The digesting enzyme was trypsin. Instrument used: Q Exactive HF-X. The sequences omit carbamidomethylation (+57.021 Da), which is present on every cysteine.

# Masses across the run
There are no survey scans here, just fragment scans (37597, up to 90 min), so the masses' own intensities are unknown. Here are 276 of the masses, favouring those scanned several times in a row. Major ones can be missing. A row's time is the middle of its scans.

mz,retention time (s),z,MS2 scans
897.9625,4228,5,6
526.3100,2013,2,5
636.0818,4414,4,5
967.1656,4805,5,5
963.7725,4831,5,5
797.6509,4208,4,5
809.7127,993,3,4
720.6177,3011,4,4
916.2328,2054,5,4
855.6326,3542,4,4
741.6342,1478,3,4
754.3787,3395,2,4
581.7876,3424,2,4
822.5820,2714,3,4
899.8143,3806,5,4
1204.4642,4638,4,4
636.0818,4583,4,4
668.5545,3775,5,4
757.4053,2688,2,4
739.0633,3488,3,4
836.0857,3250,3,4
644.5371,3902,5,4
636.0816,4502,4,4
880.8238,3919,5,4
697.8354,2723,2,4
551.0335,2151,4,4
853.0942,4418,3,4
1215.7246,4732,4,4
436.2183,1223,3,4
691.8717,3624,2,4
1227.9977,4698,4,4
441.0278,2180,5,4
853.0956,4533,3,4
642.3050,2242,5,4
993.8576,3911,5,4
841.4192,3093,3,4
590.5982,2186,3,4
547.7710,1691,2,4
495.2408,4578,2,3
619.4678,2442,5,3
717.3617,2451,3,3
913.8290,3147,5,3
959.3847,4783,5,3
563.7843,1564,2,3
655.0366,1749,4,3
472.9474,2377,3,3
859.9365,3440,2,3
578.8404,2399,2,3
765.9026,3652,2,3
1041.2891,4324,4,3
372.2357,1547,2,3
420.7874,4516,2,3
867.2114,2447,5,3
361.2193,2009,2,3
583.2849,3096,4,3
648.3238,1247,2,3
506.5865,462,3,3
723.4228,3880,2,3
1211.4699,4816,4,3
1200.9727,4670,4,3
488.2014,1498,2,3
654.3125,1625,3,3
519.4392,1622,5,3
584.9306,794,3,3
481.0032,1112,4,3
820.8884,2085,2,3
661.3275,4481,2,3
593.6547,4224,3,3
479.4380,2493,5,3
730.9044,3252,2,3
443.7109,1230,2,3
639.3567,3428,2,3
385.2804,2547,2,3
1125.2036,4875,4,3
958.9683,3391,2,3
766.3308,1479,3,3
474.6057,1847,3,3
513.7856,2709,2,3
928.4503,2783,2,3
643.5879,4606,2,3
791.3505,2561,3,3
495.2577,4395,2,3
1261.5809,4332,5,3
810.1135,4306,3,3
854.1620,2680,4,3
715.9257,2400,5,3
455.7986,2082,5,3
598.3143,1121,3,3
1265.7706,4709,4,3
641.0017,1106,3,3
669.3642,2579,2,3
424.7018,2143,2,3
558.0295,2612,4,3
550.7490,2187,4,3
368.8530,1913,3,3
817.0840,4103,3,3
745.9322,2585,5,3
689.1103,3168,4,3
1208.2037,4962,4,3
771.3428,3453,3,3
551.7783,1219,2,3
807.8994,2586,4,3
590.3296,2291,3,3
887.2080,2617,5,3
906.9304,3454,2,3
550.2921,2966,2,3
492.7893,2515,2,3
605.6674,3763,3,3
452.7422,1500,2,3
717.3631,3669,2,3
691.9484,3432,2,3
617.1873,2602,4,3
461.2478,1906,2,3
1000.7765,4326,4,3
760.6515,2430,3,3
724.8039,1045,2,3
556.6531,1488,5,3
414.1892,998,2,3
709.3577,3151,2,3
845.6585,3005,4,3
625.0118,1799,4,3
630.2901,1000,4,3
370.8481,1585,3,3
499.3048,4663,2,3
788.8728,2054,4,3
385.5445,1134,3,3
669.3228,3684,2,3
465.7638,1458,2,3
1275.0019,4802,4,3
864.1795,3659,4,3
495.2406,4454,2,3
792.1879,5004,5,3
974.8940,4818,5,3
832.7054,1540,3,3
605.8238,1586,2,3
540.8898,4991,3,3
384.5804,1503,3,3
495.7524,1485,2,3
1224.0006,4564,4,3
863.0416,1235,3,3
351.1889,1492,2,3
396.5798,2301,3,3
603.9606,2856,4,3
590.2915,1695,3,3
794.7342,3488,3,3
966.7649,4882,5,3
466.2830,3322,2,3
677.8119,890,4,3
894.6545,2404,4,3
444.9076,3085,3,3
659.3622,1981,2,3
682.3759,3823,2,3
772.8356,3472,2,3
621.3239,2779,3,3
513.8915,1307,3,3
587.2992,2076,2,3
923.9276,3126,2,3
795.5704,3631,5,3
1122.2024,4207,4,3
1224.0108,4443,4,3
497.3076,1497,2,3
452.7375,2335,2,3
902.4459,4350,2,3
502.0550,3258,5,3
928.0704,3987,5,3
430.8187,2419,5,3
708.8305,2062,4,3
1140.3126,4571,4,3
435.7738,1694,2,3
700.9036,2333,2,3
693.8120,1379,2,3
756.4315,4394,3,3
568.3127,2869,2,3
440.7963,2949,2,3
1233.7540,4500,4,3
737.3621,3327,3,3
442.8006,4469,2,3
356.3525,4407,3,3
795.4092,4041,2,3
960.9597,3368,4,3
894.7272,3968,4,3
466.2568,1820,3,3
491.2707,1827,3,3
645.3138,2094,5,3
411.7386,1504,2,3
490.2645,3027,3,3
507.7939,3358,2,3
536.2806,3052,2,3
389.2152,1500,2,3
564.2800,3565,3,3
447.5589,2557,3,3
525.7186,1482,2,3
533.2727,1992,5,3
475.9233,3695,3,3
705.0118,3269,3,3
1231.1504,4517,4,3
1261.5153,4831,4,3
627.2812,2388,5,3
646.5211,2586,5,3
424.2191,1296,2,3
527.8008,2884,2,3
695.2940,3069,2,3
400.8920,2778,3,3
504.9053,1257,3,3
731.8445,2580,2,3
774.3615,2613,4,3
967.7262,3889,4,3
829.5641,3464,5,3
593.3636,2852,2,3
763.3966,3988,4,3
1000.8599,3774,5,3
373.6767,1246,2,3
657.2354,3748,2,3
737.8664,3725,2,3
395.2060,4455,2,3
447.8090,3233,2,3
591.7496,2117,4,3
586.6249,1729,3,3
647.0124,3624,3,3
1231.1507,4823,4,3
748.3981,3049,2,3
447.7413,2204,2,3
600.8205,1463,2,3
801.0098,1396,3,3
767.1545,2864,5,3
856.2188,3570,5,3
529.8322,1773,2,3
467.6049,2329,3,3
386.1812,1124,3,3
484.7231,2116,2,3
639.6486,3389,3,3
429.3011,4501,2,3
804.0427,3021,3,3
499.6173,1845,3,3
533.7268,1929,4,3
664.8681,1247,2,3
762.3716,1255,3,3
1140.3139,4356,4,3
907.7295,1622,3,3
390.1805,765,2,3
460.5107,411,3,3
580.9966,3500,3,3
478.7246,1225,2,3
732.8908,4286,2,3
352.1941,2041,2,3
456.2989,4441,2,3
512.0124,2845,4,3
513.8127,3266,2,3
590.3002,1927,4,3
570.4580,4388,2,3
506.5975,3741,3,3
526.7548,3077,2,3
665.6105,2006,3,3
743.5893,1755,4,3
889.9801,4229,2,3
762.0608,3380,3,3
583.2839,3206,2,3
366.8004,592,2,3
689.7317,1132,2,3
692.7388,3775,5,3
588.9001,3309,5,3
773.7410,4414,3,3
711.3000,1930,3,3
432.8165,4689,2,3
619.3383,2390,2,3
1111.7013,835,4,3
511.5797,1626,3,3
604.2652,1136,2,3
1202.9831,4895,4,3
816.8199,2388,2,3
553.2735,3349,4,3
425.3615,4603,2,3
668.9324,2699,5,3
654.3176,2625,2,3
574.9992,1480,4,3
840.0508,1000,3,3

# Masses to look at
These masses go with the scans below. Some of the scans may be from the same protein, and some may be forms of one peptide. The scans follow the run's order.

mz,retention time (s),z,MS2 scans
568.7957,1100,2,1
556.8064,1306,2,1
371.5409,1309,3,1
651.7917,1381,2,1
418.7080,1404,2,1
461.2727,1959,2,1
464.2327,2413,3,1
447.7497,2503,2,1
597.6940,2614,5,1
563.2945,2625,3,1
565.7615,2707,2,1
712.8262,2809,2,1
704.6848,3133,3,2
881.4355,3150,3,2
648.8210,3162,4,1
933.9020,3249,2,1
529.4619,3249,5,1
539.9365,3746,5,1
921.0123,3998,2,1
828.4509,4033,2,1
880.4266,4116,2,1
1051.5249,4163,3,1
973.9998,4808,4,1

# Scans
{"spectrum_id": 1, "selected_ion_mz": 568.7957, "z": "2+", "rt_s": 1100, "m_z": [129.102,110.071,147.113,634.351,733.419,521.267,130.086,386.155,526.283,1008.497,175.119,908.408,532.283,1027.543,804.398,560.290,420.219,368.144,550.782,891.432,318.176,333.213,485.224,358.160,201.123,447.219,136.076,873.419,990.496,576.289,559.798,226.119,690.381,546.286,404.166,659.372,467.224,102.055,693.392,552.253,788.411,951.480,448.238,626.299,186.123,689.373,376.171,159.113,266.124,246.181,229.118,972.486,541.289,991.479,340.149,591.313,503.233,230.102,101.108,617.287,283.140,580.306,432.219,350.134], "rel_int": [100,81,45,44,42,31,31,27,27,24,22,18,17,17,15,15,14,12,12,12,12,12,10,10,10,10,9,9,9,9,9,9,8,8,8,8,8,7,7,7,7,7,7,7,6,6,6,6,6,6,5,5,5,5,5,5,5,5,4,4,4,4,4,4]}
ID: KGYELVEGNK
Chance of being right: 90%
Labelled peaks: y1 147.113; y3 318.176; y4 447.219; y5 546.286; y6 659.372; y7 788.411; y8 951.480; y9 1008.497; b2 186.123; b5 591.313; b6 690.381; b9 990.496; y1-H2O 129.102; y1-NH3 130.086; y9-NH3 991.479; b9-H2O 972.486; a1 101.108; precursor-H2O 2+ 559.798; precursor-NH3 2+ 560.290; int(GYE) 350.134; imm(E) 102.055; imm(Y) 136.076

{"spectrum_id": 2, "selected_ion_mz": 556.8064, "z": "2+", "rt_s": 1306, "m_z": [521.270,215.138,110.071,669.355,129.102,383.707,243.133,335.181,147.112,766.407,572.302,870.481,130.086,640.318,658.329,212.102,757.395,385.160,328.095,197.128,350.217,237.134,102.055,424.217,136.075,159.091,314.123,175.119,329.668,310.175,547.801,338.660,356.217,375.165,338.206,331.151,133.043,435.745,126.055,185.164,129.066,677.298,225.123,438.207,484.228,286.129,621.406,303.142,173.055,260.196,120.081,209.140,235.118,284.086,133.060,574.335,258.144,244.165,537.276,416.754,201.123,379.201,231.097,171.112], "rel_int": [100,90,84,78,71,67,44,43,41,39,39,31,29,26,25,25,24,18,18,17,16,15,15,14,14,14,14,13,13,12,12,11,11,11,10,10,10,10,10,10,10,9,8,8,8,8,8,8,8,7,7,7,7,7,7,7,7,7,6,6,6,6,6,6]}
ID: EIIVHPNYK
Chance of being right: 99%
Labelled peaks: y1 147.112; y2 310.175; y3 424.217; y4 521.270; y5 658.329; y5 2+ 329.668; y6 757.395; y6 2+ 379.201; y7 870.481; y7 2+ 435.745; b2 243.133; b3 356.217; y1-H2O 129.102; y1-NH3 130.086; b2-H2O 225.123; b3-H2O 338.206; b5-H2O 574.335; a1 102.055; a2 215.138; precursor-H2O 2+ 547.801; int(VH-CO) 209.140; int(PN) 212.102; int(HP) 235.118; int(VH) 237.134; int(IVH) 350.217; int(PNY) 375.165; imm(H) 110.071; imm(Y) 136.075

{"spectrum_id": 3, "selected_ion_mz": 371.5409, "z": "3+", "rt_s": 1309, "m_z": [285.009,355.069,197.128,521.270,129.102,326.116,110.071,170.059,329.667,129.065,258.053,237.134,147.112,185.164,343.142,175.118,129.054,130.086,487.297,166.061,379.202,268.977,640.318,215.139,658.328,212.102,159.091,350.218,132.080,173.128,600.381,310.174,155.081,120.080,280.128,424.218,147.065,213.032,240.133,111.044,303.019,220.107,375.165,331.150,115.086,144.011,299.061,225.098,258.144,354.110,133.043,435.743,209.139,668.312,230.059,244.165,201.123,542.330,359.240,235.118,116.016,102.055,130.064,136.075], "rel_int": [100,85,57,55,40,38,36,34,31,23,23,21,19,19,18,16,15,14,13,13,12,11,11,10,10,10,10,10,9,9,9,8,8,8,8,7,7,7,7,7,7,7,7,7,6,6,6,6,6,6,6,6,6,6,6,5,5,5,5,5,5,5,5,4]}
Same neutral mass as scan 2, at another charge and at about the same time. Recurring here: scan 2's y1, y2, y3, y4, y5, y5 2+, y6 2+ and y7 2+.
ID: EIIVHPNYK
Chance of being right: 99%
Labelled peaks: y1 147.112; y2 310.174; y3 424.218; y4 521.270; y5 658.328; y5 2+ 329.667; y6 2+ 379.202; y7 2+ 435.743; y1-H2O 129.102; y1-NH3 130.086; a1 102.055; a2 215.139; int(IVH) 350.218; int(PNY) 375.165; imm(H) 110.071; imm(Y) 136.075

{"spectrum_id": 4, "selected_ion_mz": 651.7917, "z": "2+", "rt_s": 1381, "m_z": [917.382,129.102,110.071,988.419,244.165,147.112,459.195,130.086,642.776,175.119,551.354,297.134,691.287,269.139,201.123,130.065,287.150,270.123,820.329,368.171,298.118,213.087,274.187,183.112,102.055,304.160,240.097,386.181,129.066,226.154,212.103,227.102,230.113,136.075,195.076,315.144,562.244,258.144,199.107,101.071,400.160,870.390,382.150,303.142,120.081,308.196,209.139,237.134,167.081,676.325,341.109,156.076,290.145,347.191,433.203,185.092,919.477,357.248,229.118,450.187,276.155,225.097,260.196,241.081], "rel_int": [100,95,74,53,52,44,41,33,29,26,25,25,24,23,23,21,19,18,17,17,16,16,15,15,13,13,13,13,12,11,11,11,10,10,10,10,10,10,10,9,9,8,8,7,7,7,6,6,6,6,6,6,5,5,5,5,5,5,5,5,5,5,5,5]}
ID: QWAPEEEEER
Chance of being right: 90%
Labelled peaks: y1 175.119; y2 304.160; y3 433.203; y4 562.244; y5 691.287; y6 820.329; y7 917.382; y7 2+ 459.195; y8 988.419; b2 315.144; b3 386.181; y7-H2O 2+ 450.187; b2-H2O 297.134; b2-NH3 298.118; b3-H2O 368.171; a1 101.071; a2 287.150; precursor-H2O 2+ 642.776; imm(E) 102.055

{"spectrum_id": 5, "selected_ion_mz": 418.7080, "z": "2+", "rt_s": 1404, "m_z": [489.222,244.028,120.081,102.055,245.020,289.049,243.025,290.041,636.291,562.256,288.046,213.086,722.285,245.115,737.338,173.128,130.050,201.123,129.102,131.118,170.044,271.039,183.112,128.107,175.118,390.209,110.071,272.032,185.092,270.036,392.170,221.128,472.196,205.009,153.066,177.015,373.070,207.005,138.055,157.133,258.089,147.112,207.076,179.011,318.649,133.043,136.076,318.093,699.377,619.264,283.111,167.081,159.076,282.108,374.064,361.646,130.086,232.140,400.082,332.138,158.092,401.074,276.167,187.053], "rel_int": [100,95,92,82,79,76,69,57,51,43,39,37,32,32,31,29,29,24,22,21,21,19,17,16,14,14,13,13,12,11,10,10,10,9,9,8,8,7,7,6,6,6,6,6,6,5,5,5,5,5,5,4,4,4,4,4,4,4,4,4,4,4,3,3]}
ID: VTFPCGR
Chance of being right: 99%
Labelled peaks: y1 175.118; y2 232.140; y3 392.170; y4 489.222; y4 2+ 245.115; y5 636.291; y5 2+ 318.649; y6 737.338; b2 201.123; y1-NH3 158.092; y4-NH3 472.196; y5-NH3 619.264; b2-H2O 183.112; a2 173.128; imm(F) 120.081; imm(C(cam)) 133.043

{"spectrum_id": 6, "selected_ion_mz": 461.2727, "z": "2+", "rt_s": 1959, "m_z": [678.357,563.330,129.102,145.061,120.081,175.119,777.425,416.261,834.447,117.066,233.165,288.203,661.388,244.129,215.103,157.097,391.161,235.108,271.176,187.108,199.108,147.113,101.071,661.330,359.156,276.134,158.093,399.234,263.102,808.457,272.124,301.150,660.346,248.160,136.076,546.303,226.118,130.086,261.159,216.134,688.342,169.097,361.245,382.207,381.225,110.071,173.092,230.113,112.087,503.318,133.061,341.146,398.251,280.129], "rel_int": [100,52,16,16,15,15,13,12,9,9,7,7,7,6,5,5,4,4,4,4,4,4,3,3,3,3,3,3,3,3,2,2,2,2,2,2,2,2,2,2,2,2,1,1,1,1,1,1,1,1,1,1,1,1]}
ID: IFSAAALTK
Chance of being right: 90%
Labelled peaks: y1 147.113; y2 248.160; y3 361.245; y5 503.318; y7 661.388; y8 808.457; b2 261.159; y1-H2O 129.102; y1-NH3 130.086; a2 233.165; imm(F) 120.081

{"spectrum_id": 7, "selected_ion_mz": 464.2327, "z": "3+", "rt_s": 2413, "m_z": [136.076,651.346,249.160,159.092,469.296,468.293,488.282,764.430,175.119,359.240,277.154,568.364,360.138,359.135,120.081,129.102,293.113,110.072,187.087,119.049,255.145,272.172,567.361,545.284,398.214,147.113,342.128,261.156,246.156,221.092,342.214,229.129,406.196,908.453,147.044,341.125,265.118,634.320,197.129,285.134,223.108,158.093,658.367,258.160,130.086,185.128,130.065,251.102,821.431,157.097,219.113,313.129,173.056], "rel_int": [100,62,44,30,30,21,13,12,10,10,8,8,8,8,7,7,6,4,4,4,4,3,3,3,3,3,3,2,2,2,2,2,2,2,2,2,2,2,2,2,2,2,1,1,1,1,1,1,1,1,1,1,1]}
ID: YGVYSYIFHNK
Chance of being right: 99%
Labelled peaks: y1 147.113; y2 261.156; y3 398.214; y4 545.284; y5 658.367; y6 821.431; b2 221.092; y1-H2O 129.102; y1-NH3 130.086; imm(H) 110.072; imm(F) 120.081; imm(Y) 136.076
Apparently also in the isolation window: YLYEIAR (2+, m/z 464.25): y1 175.119; y2 246.156; b2 277.154; y3 359.240; y4 488.282; y5 651.346; y6 764.430

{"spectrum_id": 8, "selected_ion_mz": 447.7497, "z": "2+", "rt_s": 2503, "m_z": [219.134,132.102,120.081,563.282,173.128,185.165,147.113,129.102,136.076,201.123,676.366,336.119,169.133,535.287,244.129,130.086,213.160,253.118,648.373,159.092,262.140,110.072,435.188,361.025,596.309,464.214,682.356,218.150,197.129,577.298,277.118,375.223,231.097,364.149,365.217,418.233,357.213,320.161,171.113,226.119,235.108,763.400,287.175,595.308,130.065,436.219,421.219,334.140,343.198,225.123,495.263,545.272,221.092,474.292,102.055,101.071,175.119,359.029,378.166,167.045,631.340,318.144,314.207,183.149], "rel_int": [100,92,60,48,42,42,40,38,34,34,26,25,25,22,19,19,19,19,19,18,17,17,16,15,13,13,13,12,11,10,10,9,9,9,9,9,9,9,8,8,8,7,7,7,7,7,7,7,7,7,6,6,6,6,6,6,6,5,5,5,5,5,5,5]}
ID: KDGYVLSL
Chance of being right: 98%
Labelled peaks: y1 132.102; y2 219.134; b2 244.129; b4 464.214; b5 563.282; b6 676.366; b7 763.400; y2-H2O 201.123; y3-H2O 314.207; b2-H2O 226.119; b5-H2O 545.272; a4 436.219; a5 535.287; a6 648.373; int(GYV) 320.161; int(DGY) 336.119; int(DGYV) 435.188; imm(Y) 136.076

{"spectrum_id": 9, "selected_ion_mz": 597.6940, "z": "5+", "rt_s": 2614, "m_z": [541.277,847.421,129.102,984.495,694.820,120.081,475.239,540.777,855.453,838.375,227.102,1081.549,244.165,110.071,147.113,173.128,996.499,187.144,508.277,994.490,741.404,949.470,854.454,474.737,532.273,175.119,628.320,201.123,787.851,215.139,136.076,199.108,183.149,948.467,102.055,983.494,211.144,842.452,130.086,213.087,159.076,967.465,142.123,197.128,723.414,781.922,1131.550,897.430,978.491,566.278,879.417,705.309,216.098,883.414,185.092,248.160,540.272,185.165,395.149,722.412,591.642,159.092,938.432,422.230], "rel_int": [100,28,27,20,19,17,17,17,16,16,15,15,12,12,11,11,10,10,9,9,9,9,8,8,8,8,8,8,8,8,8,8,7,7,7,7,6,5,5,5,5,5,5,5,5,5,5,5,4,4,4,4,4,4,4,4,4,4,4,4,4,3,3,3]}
ID: LTESEHTVVLTVTGEPCHFPFQYHR
Chance of being right: 99%
Labelled peaks: y1 175.119; y3 475.239; y6 847.421; y7 994.490; y8 1131.550; y8 2+ 566.278; y10 2+ 694.820; y12 2+ 787.851; y13 2+ 838.375; y15 2+ 938.432; b2 215.139; b8 897.430; b9 996.499; b2-H2O 197.128; b8-H2O 879.417; b9-H2O 978.491; a2 187.144; int(PCH) 395.149; imm(E) 102.055; imm(H) 110.071; imm(F) 120.081; imm(Y) 136.076

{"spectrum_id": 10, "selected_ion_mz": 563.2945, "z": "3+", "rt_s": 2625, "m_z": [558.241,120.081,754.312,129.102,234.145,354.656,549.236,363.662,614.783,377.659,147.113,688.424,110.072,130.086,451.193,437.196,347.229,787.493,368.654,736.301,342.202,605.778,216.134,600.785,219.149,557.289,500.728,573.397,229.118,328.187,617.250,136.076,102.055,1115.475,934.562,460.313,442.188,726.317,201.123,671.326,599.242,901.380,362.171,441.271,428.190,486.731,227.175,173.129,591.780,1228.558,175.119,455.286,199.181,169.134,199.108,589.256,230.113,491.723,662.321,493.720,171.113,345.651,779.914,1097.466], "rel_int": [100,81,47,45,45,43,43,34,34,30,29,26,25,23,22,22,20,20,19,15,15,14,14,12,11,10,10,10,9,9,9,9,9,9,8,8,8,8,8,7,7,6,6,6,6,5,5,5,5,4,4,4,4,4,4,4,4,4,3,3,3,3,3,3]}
ID: ESDREHFVDLLLSK
Chance of being right: 99%
Labelled peaks: y1 147.113; y2 234.145; y3 347.229; y4 460.313; y5 573.397; y6 688.424; y7 787.493; y8 934.562; y13 2+ 779.914; b5 617.250; b6 754.312; b6 2+ 377.659; b7 901.380; b7 2+ 451.193; b8 2+ 500.728; b9 1115.475; b9 2+ 558.241; b10 1228.558; b10 2+ 614.783; b11 2+ 671.326; y1-H2O 129.102; y1-NH3 130.086; y2-H2O 216.134; b5-H2O 599.242; b6-H2O 736.301; b6-H2O 2+ 368.654; b7-H2O 2+ 442.188; b8-H2O 2+ 491.723; b9-H2O 1097.466; b9-H2O 2+ 549.236; b10-H2O 2+ 605.778; b11-H2O 2+ 662.321; a1 102.055; a5 589.256; a6 726.317; precursor-H2O 3+ 557.289; int(LS-CO) 173.129; int(LL-CO) 199.181; int(LS) 201.123; int(LL) 227.175; int(DL) 229.118; int(VDL) 328.187; int(DLL) 342.202; int(FVD) 362.171; int(VDLL) 441.271; int(DLLL) 455.286; imm(H) 110.072; imm(F) 120.081

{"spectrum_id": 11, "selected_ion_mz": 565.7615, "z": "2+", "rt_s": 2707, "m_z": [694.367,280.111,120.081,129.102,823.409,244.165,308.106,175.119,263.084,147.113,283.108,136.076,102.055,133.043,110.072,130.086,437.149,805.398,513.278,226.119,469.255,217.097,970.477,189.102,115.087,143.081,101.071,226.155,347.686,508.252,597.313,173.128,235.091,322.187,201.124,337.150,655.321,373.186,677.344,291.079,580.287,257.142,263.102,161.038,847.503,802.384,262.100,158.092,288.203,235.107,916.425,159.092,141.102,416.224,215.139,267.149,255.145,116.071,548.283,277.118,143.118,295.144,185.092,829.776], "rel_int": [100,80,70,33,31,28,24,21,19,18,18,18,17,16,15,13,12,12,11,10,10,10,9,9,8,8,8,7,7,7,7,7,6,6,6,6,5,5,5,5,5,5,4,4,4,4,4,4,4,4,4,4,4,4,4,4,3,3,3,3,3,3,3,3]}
ID: CFEPQFFR
Chance of being right: 99%
Labelled peaks: y1 175.119; y2 322.187; y3 469.255; y4 597.313; y5 694.367; y5 2+ 347.686; y6 823.409; y7 970.477; b2 308.106; b3 437.149; y1-NH3 158.092; y4-NH3 580.287; y5-NH3 677.344; y6-H2O 805.398; a1 133.043; a2 280.111; int(PQ) 226.119; int(FF-CO) 267.149; int(FE) 277.118; int(FF) 295.144; int(PQF) 373.186; imm(Q) 101.071; imm(E) 102.055; imm(F) 120.081

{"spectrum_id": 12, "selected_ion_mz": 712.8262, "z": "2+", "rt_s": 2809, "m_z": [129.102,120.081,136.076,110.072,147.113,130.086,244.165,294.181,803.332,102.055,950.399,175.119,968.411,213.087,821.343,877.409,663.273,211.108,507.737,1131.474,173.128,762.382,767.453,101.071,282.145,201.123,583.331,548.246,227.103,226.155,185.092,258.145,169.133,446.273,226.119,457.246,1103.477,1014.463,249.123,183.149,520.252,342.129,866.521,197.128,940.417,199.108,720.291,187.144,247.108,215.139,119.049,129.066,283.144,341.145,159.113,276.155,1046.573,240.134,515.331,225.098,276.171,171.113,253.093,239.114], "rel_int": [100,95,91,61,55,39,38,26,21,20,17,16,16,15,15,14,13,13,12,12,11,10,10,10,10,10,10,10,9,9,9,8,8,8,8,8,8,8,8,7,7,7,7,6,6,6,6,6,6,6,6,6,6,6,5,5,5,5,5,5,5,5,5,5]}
ID: LN[Ammonia-loss]AEHDGTFYFK
Chance of being right: 75%
Labelled peaks: y1 147.113; y2 294.181; y3 457.246; y6 762.382; y7 877.409; y8 1014.463; y8 2+ 507.737; b2 211.108; b3 282.145; b5 548.246; b6 663.273; b7 720.291; b8 821.343; b9 968.411; b10 1131.474; y1-H2O 129.102; y1-NH3 130.086; y2-H2O 276.171; b8-H2O 803.332; b9-H2O 950.399; a5 520.252; a9 940.417; a10 1103.477; int(HD-CO) 225.098; int(TF) 249.123; int(HD) 253.093; imm(E) 102.055; imm(H) 110.072; imm(F) 120.081; imm(Y) 136.076

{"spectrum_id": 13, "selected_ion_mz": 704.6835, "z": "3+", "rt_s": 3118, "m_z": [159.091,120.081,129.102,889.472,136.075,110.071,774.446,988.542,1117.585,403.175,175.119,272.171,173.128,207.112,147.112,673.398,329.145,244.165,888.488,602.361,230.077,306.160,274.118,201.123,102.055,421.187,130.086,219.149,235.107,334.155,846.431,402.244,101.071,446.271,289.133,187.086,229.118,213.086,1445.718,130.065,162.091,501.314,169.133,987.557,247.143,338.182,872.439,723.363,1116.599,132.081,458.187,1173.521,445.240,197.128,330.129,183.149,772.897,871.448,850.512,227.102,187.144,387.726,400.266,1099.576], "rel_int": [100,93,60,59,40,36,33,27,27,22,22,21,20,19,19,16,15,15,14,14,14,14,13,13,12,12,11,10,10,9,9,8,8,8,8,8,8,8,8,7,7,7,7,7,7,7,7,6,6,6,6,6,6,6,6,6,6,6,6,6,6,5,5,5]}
ID: FSWFVDDVEVNTATTKPR
Chance of being right: 99%
Labelled peaks: y1 175.119; y2 272.171; y3 400.266; y4 501.314; y5 602.361; y6 673.398; y7 774.446; y7 2+ 387.726; y8 888.488; y9 987.557; y10 1116.599; y13 1445.718; y13 2+ 723.363; y14 2+ 772.897; y15 2+ 846.431; b2 235.107; b3 421.187; y10-NH3 1099.576; b3-H2O 403.175; a2 207.112; int(VE-CO) 201.123; int(FV-CO) 219.149; int(VE) 229.118; int(FV) 247.143; int(SW) 274.118; int(WF-CO) 306.160; int(VDD) 330.129; int(WF) 334.155; imm(E) 102.055; imm(F) 120.081; imm(W) 159.091

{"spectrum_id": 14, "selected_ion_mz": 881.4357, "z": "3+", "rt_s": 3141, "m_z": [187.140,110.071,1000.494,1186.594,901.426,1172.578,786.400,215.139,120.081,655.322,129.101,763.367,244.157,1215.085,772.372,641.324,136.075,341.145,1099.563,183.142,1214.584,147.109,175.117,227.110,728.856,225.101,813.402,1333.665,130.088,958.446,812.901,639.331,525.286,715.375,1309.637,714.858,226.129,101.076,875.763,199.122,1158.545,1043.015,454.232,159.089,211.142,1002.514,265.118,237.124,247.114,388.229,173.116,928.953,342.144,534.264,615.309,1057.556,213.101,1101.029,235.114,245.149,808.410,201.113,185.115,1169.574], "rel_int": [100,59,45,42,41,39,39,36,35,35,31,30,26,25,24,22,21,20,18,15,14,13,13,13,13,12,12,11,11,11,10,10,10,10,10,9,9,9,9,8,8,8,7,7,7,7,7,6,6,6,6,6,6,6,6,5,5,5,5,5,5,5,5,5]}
ID: TILDDLRTEDHFSVVDFNHNVR
Chance of being right: 99%
Labelled peaks: y1 175.117; y3 388.229; y4 525.286; y5 639.331; y6 786.400; y7 901.426; y8 1000.494; y9 1099.563; y10 1186.594; y11 1333.665; y17 2+ 1043.015; y20 2+ 1214.584; b2 215.139; b9 1057.556; b10 1172.578; b11 1309.637; b11 2+ 655.322; b12 2+ 728.856; b13 2+ 772.372; b16 2+ 928.953; y10-NH3 1169.574; b13-H2O 2+ 763.367; b14-H2O 2+ 812.901; precursor-NH3 3+ 875.763; imm(H) 110.071; imm(F) 120.081; b14-H2O 2+ isotope 813.402; y20 2+ isotope 1215.085

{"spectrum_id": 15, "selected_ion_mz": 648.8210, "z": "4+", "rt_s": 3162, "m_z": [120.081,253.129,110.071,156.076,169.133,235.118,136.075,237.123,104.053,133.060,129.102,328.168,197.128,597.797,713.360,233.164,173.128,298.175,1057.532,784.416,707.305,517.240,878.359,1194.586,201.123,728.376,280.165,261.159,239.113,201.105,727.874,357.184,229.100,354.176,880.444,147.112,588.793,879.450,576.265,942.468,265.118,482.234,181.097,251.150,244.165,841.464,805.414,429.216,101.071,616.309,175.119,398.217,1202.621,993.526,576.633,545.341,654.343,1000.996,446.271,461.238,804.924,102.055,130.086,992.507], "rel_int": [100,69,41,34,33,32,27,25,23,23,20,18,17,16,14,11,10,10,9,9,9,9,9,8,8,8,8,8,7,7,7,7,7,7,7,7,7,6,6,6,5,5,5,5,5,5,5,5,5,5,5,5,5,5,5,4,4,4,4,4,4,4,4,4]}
ID: MPVTYDNGFLFIHTDKPVYTPH
Chance of being right: 99%
Labelled peaks: y1 156.076; y2 253.129; y3 354.176; y4 517.240; y5 616.309; y6 713.360; y6 2+ 357.184; y9 1057.532; y10 1194.586; y10 2+ 597.797; y11 2+ 654.343; y12 2+ 727.874; y13 2+ 784.416; y17 2+ 1000.996; b2 229.100; b3 328.168; b4 429.216; b6 707.305; y2-H2O 235.118; y10-H2O 2+ 588.793; a2 201.105; int(PV-CO) 169.133; int(VT-CO) 173.128; int(PV) 197.128; int(VT) 201.123; int(FL-CO) 233.164; int(TY-CO) 237.123; int(HT) 239.113; int(IH) 251.150; int(FL) 261.159; int(TY) 265.118; int(PVT-H2O) 280.165; int(PVT) 298.175; int(FIH) 398.217; int(PVTY) 461.238; int(HTDK) 482.234; int(PVTYD) 576.265; imm(M) 104.053; imm(H) 110.071; imm(F) 120.081; imm(Y) 136.075; y12 2+ isotope 728.376

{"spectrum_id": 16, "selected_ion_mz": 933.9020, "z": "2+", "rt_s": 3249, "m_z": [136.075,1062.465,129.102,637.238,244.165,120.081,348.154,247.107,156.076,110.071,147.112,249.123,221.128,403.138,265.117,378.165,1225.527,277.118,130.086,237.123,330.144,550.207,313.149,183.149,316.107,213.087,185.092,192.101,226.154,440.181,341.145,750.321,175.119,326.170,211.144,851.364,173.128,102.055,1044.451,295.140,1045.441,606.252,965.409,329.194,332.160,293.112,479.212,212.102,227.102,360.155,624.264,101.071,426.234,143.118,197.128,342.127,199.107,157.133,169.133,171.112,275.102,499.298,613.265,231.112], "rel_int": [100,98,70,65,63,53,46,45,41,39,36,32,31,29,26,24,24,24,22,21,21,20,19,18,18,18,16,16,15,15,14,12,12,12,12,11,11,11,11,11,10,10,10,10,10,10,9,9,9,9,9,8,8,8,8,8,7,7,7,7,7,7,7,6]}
ID: YTTFEYPNTISFSCH
Chance of being right: 99%
Labelled peaks: y1 156.076; y2 316.107; y3 403.138; y4 550.207; y5 637.238; y6 750.321; y7 851.364; y8 965.409; y9 1062.465; y10 1225.527; y10 2+ 613.265; b2 265.117; y9-H2O 1044.451; y9-NH3 1045.441; b2-H2O 247.107; b3-H2O 348.154; b5-H2O 624.264; a2 237.123; int(PN) 212.102; int(TF-CO) 221.128; int(TF-H2O) 231.112; int(TF) 249.123; int(EY-H2O) 275.102; int(FE) 277.118; int(EY) 293.112; int(PNT-H2O) 295.140; int(PNT) 313.149; int(TFE-H2O) 360.155; int(TFE) 378.165; int(PNTI) 426.234; int(FEY) 440.181; int(TTFE) 479.212; imm(E) 102.055; imm(H) 110.071; imm(F) 120.081; imm(Y) 136.075

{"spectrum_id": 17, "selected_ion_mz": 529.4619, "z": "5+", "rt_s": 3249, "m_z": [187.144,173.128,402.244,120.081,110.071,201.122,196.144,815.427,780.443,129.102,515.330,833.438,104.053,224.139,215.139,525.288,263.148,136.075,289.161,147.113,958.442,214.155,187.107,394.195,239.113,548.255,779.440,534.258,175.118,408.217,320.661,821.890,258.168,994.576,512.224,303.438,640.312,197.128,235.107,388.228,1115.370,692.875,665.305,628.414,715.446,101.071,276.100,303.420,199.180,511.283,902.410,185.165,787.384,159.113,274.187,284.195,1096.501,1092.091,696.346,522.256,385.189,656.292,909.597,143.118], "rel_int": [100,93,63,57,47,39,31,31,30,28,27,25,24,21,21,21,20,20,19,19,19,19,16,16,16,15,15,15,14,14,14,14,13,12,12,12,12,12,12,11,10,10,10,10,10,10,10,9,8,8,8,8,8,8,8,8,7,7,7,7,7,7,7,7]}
Compared with scan 14, the neutral mass is about 0.99 Da heavier. The peaks in common include that scan's b2, y1, y3 and y4. Shifted by that mass: scan 14's y5 to 640.312, y6 to 787.384, y7 to 902.410.
ID: TILDDLRTEDHFSVVDFN[Deamidated]HNVR
Chance of being right: 90%
Labelled peaks: y1 175.118; y2 274.187; y3 388.228; y4 525.288; y4 2+ 263.148; y5 640.312; y5 2+ 320.661; y6 787.384; y6 2+ 394.195; y7 902.410; b2 215.139; b2-H2O 197.128; a2 187.144; imm(H) 110.071; imm(F) 120.081

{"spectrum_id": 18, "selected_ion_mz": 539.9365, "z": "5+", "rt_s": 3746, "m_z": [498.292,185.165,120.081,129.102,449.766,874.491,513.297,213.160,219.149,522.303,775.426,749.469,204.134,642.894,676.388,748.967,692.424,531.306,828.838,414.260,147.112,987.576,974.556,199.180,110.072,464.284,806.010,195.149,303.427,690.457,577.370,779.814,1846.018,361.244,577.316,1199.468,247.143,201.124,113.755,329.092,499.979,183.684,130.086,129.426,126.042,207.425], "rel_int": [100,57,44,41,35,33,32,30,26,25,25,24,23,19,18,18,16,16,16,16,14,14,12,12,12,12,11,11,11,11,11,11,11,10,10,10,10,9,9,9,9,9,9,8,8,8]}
ID: IVFNRPFLVLIVKNSKHILFLGK
Chance of being right: 99%
Labelled peaks: y1 147.112; y2 204.134; y4 464.284; y5 577.370; y6 690.457; y7 2+ 414.260; y11 2+ 642.894; y12 2+ 692.424; y13 2+ 748.967; b2 213.160; b7 874.491; b8 987.576; y1-H2O 129.102; y1-NH3 130.086; b2-H2O 195.149; a2 185.165; imm(H) 110.072; imm(F) 120.081; y13 2+ isotope 749.469

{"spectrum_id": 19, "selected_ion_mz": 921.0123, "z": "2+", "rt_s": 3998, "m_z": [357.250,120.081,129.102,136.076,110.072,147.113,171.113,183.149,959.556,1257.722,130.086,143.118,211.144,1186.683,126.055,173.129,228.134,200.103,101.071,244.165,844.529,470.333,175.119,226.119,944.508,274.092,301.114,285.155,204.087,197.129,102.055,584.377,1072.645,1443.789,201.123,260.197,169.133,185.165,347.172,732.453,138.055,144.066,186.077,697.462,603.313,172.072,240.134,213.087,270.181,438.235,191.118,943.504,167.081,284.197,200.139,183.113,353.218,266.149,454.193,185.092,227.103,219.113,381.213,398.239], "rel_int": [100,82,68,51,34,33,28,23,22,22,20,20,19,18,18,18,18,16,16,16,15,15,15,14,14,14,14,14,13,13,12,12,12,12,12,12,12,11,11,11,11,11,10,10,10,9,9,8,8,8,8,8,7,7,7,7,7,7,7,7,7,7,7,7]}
ID: IGINGEANLDFLNIPLK
Chance of being right: 99%
Labelled peaks: y1 147.113; y2 260.197; y3 357.250; y4 470.333; y5 584.377; y6 697.462; y7 844.529; y8 959.556; y9 1072.645; y10 1186.683; y11 1257.722; y13 1443.789; b2 171.113; b3 284.197; b4 398.239; y1-H2O 129.102; y1-NH3 130.086; b4-NH3 381.213; b5-NH3 438.235; a2 143.118; int(NG) 172.072; int(IP-CO) 183.149; int(IN-CO) 200.139; int(IP) 211.144; int(IN) 228.134; int(GIN) 285.155; int(NGE) 301.114; imm(E) 102.055; imm(F) 120.081

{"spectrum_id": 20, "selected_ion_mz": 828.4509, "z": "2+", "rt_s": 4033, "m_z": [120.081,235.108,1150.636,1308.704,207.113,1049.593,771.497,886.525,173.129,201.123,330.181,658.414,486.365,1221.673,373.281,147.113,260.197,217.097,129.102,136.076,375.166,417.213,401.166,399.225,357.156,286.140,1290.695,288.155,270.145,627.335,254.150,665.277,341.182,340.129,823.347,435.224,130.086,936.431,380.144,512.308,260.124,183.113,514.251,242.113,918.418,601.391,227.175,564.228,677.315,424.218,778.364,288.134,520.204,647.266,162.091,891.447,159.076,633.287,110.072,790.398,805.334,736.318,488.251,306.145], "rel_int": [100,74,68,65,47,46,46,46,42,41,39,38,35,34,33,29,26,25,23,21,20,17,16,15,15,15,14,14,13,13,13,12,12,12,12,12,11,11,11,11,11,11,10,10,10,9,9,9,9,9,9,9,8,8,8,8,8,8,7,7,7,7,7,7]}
ID: FSISATYDLGDILLK
Chance of being right: 99%
Labelled peaks: y1 147.113; y2 260.197; y3 373.281; y4 486.365; y5 601.391; y6 658.414; y7 771.497; y8 886.525; y9 1049.593; y10 1150.636; y11 1221.673; y12 1308.704; b2 235.108; b4 435.224; y1-H2O 129.102; y1-NH3 130.086; y12-H2O 1290.695; b2-H2O 217.097; b3-H2O 330.181; b4-H2O 417.213; b5-H2O 488.251; a2 207.113; int(SA) 159.076; int(SI-CO) 173.129; int(SI-H2O) 183.113; int(SI) 201.123; int(IL) 227.175; int(SAT-H2O) 242.113; int(SAT) 260.124; int(SIS-H2O) 270.145; int(DLG) 286.140; int(SIS) 288.155; int(TYD) 380.144; int(LGDI) 399.225; int(DLGD) 401.166; imm(F) 120.081; imm(Y) 136.076

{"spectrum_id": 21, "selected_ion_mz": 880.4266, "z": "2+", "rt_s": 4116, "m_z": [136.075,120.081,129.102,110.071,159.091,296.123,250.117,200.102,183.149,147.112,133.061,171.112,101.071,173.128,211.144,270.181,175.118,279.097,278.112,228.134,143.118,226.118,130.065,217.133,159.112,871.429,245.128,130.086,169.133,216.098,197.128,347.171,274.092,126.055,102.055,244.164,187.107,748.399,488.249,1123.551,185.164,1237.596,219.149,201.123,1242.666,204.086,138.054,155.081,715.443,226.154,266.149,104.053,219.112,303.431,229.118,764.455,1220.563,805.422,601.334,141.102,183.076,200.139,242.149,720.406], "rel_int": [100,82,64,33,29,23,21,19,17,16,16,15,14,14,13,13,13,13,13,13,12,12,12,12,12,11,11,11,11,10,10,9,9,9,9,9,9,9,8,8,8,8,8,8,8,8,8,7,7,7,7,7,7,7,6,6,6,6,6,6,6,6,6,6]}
ID: FPLYNLGFGNNLNYN
Chance of being right: 95%
Labelled peaks: y1 133.061; y2 296.123; b2 245.128; b6 748.399; b7 805.422; b10 1123.551; b11 1237.596; y2-H2O 278.112; y2-NH3 279.097; b11-NH3 1220.563; a2 217.133; a6 720.406; int(PLYN) 488.249; int(PLYNL) 601.334; imm(F) 120.081; imm(Y) 136.075

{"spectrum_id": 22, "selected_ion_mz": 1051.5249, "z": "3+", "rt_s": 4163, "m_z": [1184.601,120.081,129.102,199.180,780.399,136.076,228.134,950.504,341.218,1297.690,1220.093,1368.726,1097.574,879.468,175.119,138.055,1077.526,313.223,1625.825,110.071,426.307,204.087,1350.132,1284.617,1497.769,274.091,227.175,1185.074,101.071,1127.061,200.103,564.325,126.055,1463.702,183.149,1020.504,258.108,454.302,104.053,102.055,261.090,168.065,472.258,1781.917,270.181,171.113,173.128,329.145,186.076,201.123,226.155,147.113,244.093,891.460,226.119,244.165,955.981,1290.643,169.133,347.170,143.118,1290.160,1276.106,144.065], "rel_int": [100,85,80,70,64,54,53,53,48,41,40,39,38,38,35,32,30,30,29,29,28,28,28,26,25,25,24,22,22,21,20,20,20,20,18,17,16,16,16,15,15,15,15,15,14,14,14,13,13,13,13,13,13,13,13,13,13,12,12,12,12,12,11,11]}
ID: LLGGLMEADVNEEGVQEALSFAVSEFNKR
Chance of being right: 99%
Labelled peaks: y1 175.119; y4 564.325; y6 780.399; y7 879.468; y8 950.504; y9 1097.574; y10 1184.601; y11 1297.690; y12 1368.726; y13 1497.769; y14 1625.825; y16 1781.917; y16 2+ 891.460; y17 2+ 955.981; y18 2+ 1020.504; y19 2+ 1077.526; y20 2+ 1127.061; y22 2+ 1220.093; y23 2+ 1284.617; y24 2+ 1350.132; y27 2+ 1463.702; b2 227.175; b4 341.218; b5 454.302; y23-NH3 2+ 1276.106; a2 199.180; a4 313.223; a5 426.307; int(LG-CO) 143.118; int(LG) 171.113; int(LS-CO) 173.128; int(LS) 201.123; int(VQ) 228.134; int(NE) 244.093; int(QE) 258.108; int(ME) 261.090; int(DVN) 329.145; imm(Q) 101.071; imm(E) 102.055; imm(M) 104.053; imm(F) 120.081

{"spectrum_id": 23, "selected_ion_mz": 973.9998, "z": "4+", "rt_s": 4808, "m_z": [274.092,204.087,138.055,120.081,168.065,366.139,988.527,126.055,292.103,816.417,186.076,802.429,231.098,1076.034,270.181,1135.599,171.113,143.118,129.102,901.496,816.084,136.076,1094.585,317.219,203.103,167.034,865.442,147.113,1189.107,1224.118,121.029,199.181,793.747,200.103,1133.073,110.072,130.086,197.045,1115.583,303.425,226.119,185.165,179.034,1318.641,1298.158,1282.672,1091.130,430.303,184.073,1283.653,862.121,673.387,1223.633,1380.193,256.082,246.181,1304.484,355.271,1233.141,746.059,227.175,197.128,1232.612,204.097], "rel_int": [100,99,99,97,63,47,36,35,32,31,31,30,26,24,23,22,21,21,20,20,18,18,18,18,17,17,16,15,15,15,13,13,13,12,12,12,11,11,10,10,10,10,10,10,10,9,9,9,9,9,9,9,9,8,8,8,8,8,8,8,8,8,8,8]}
ID: TEVSTNHVLIYFEELTHHILSFFFSVEQDIAVK
Chance of being right: 90%
Labelled peaks: y1 147.113; y2 246.181; y3 317.219; y4 430.303; y6 673.387; y7 802.429; y8 901.496; y9 988.527; y10 1135.599; y11 1282.672; b2 231.098; b10 1094.585; b18 2+ 1076.034; b20 2+ 1189.107; b21 2+ 1232.612; y1-H2O 129.102; y1-NH3 130.086; b21-H2O 2+ 1223.633; b21-NH3 2+ 1224.118; a2 203.103; imm(H) 110.072; imm(F) 120.081; imm(Y) 136.076

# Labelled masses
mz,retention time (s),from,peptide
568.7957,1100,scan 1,KGYELVEGNK
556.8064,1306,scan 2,EIIVHPNYK
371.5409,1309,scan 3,EIIVHPNYK
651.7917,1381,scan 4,QWAPEEEEER
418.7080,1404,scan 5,VTFPCGR
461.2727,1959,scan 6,IFSAAALTK
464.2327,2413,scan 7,YGVYSYIFHNK
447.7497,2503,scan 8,KDGYVLSL
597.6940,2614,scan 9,LTESEHTVVLTVTGEPCHFPFQYHR
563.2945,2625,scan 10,ESDREHFVDLLLSK
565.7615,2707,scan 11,CFEPQFFR
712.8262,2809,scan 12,LN[Ammonia-loss]AEHDGTFYFK (uncertain)
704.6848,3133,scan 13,FSWFVDDVEVNTATTKPR
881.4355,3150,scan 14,TILDDLRTEDHFSVVDFNHNVR
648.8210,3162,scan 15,MPVTYDNGFLFIHTDKPVYTPH
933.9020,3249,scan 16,YTTFEYPNTISFSCH
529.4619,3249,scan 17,TILDDLRTEDHFSVVDFN[Deamidated]HNVR
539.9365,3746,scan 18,IVFNRPFLVLIVKNSKHILFLGK
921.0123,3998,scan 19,IGINGEANLDFLNIPLK
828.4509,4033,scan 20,FSISATYDLGDILLK
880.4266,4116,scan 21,FPLYNLGFGNNLNYN
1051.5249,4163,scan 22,LLGGLMEADVNEEGVQEALSFAVSEFNKR
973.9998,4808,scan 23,TEVSTNHVLIYFEELTHHILSFFFSVEQDIAVK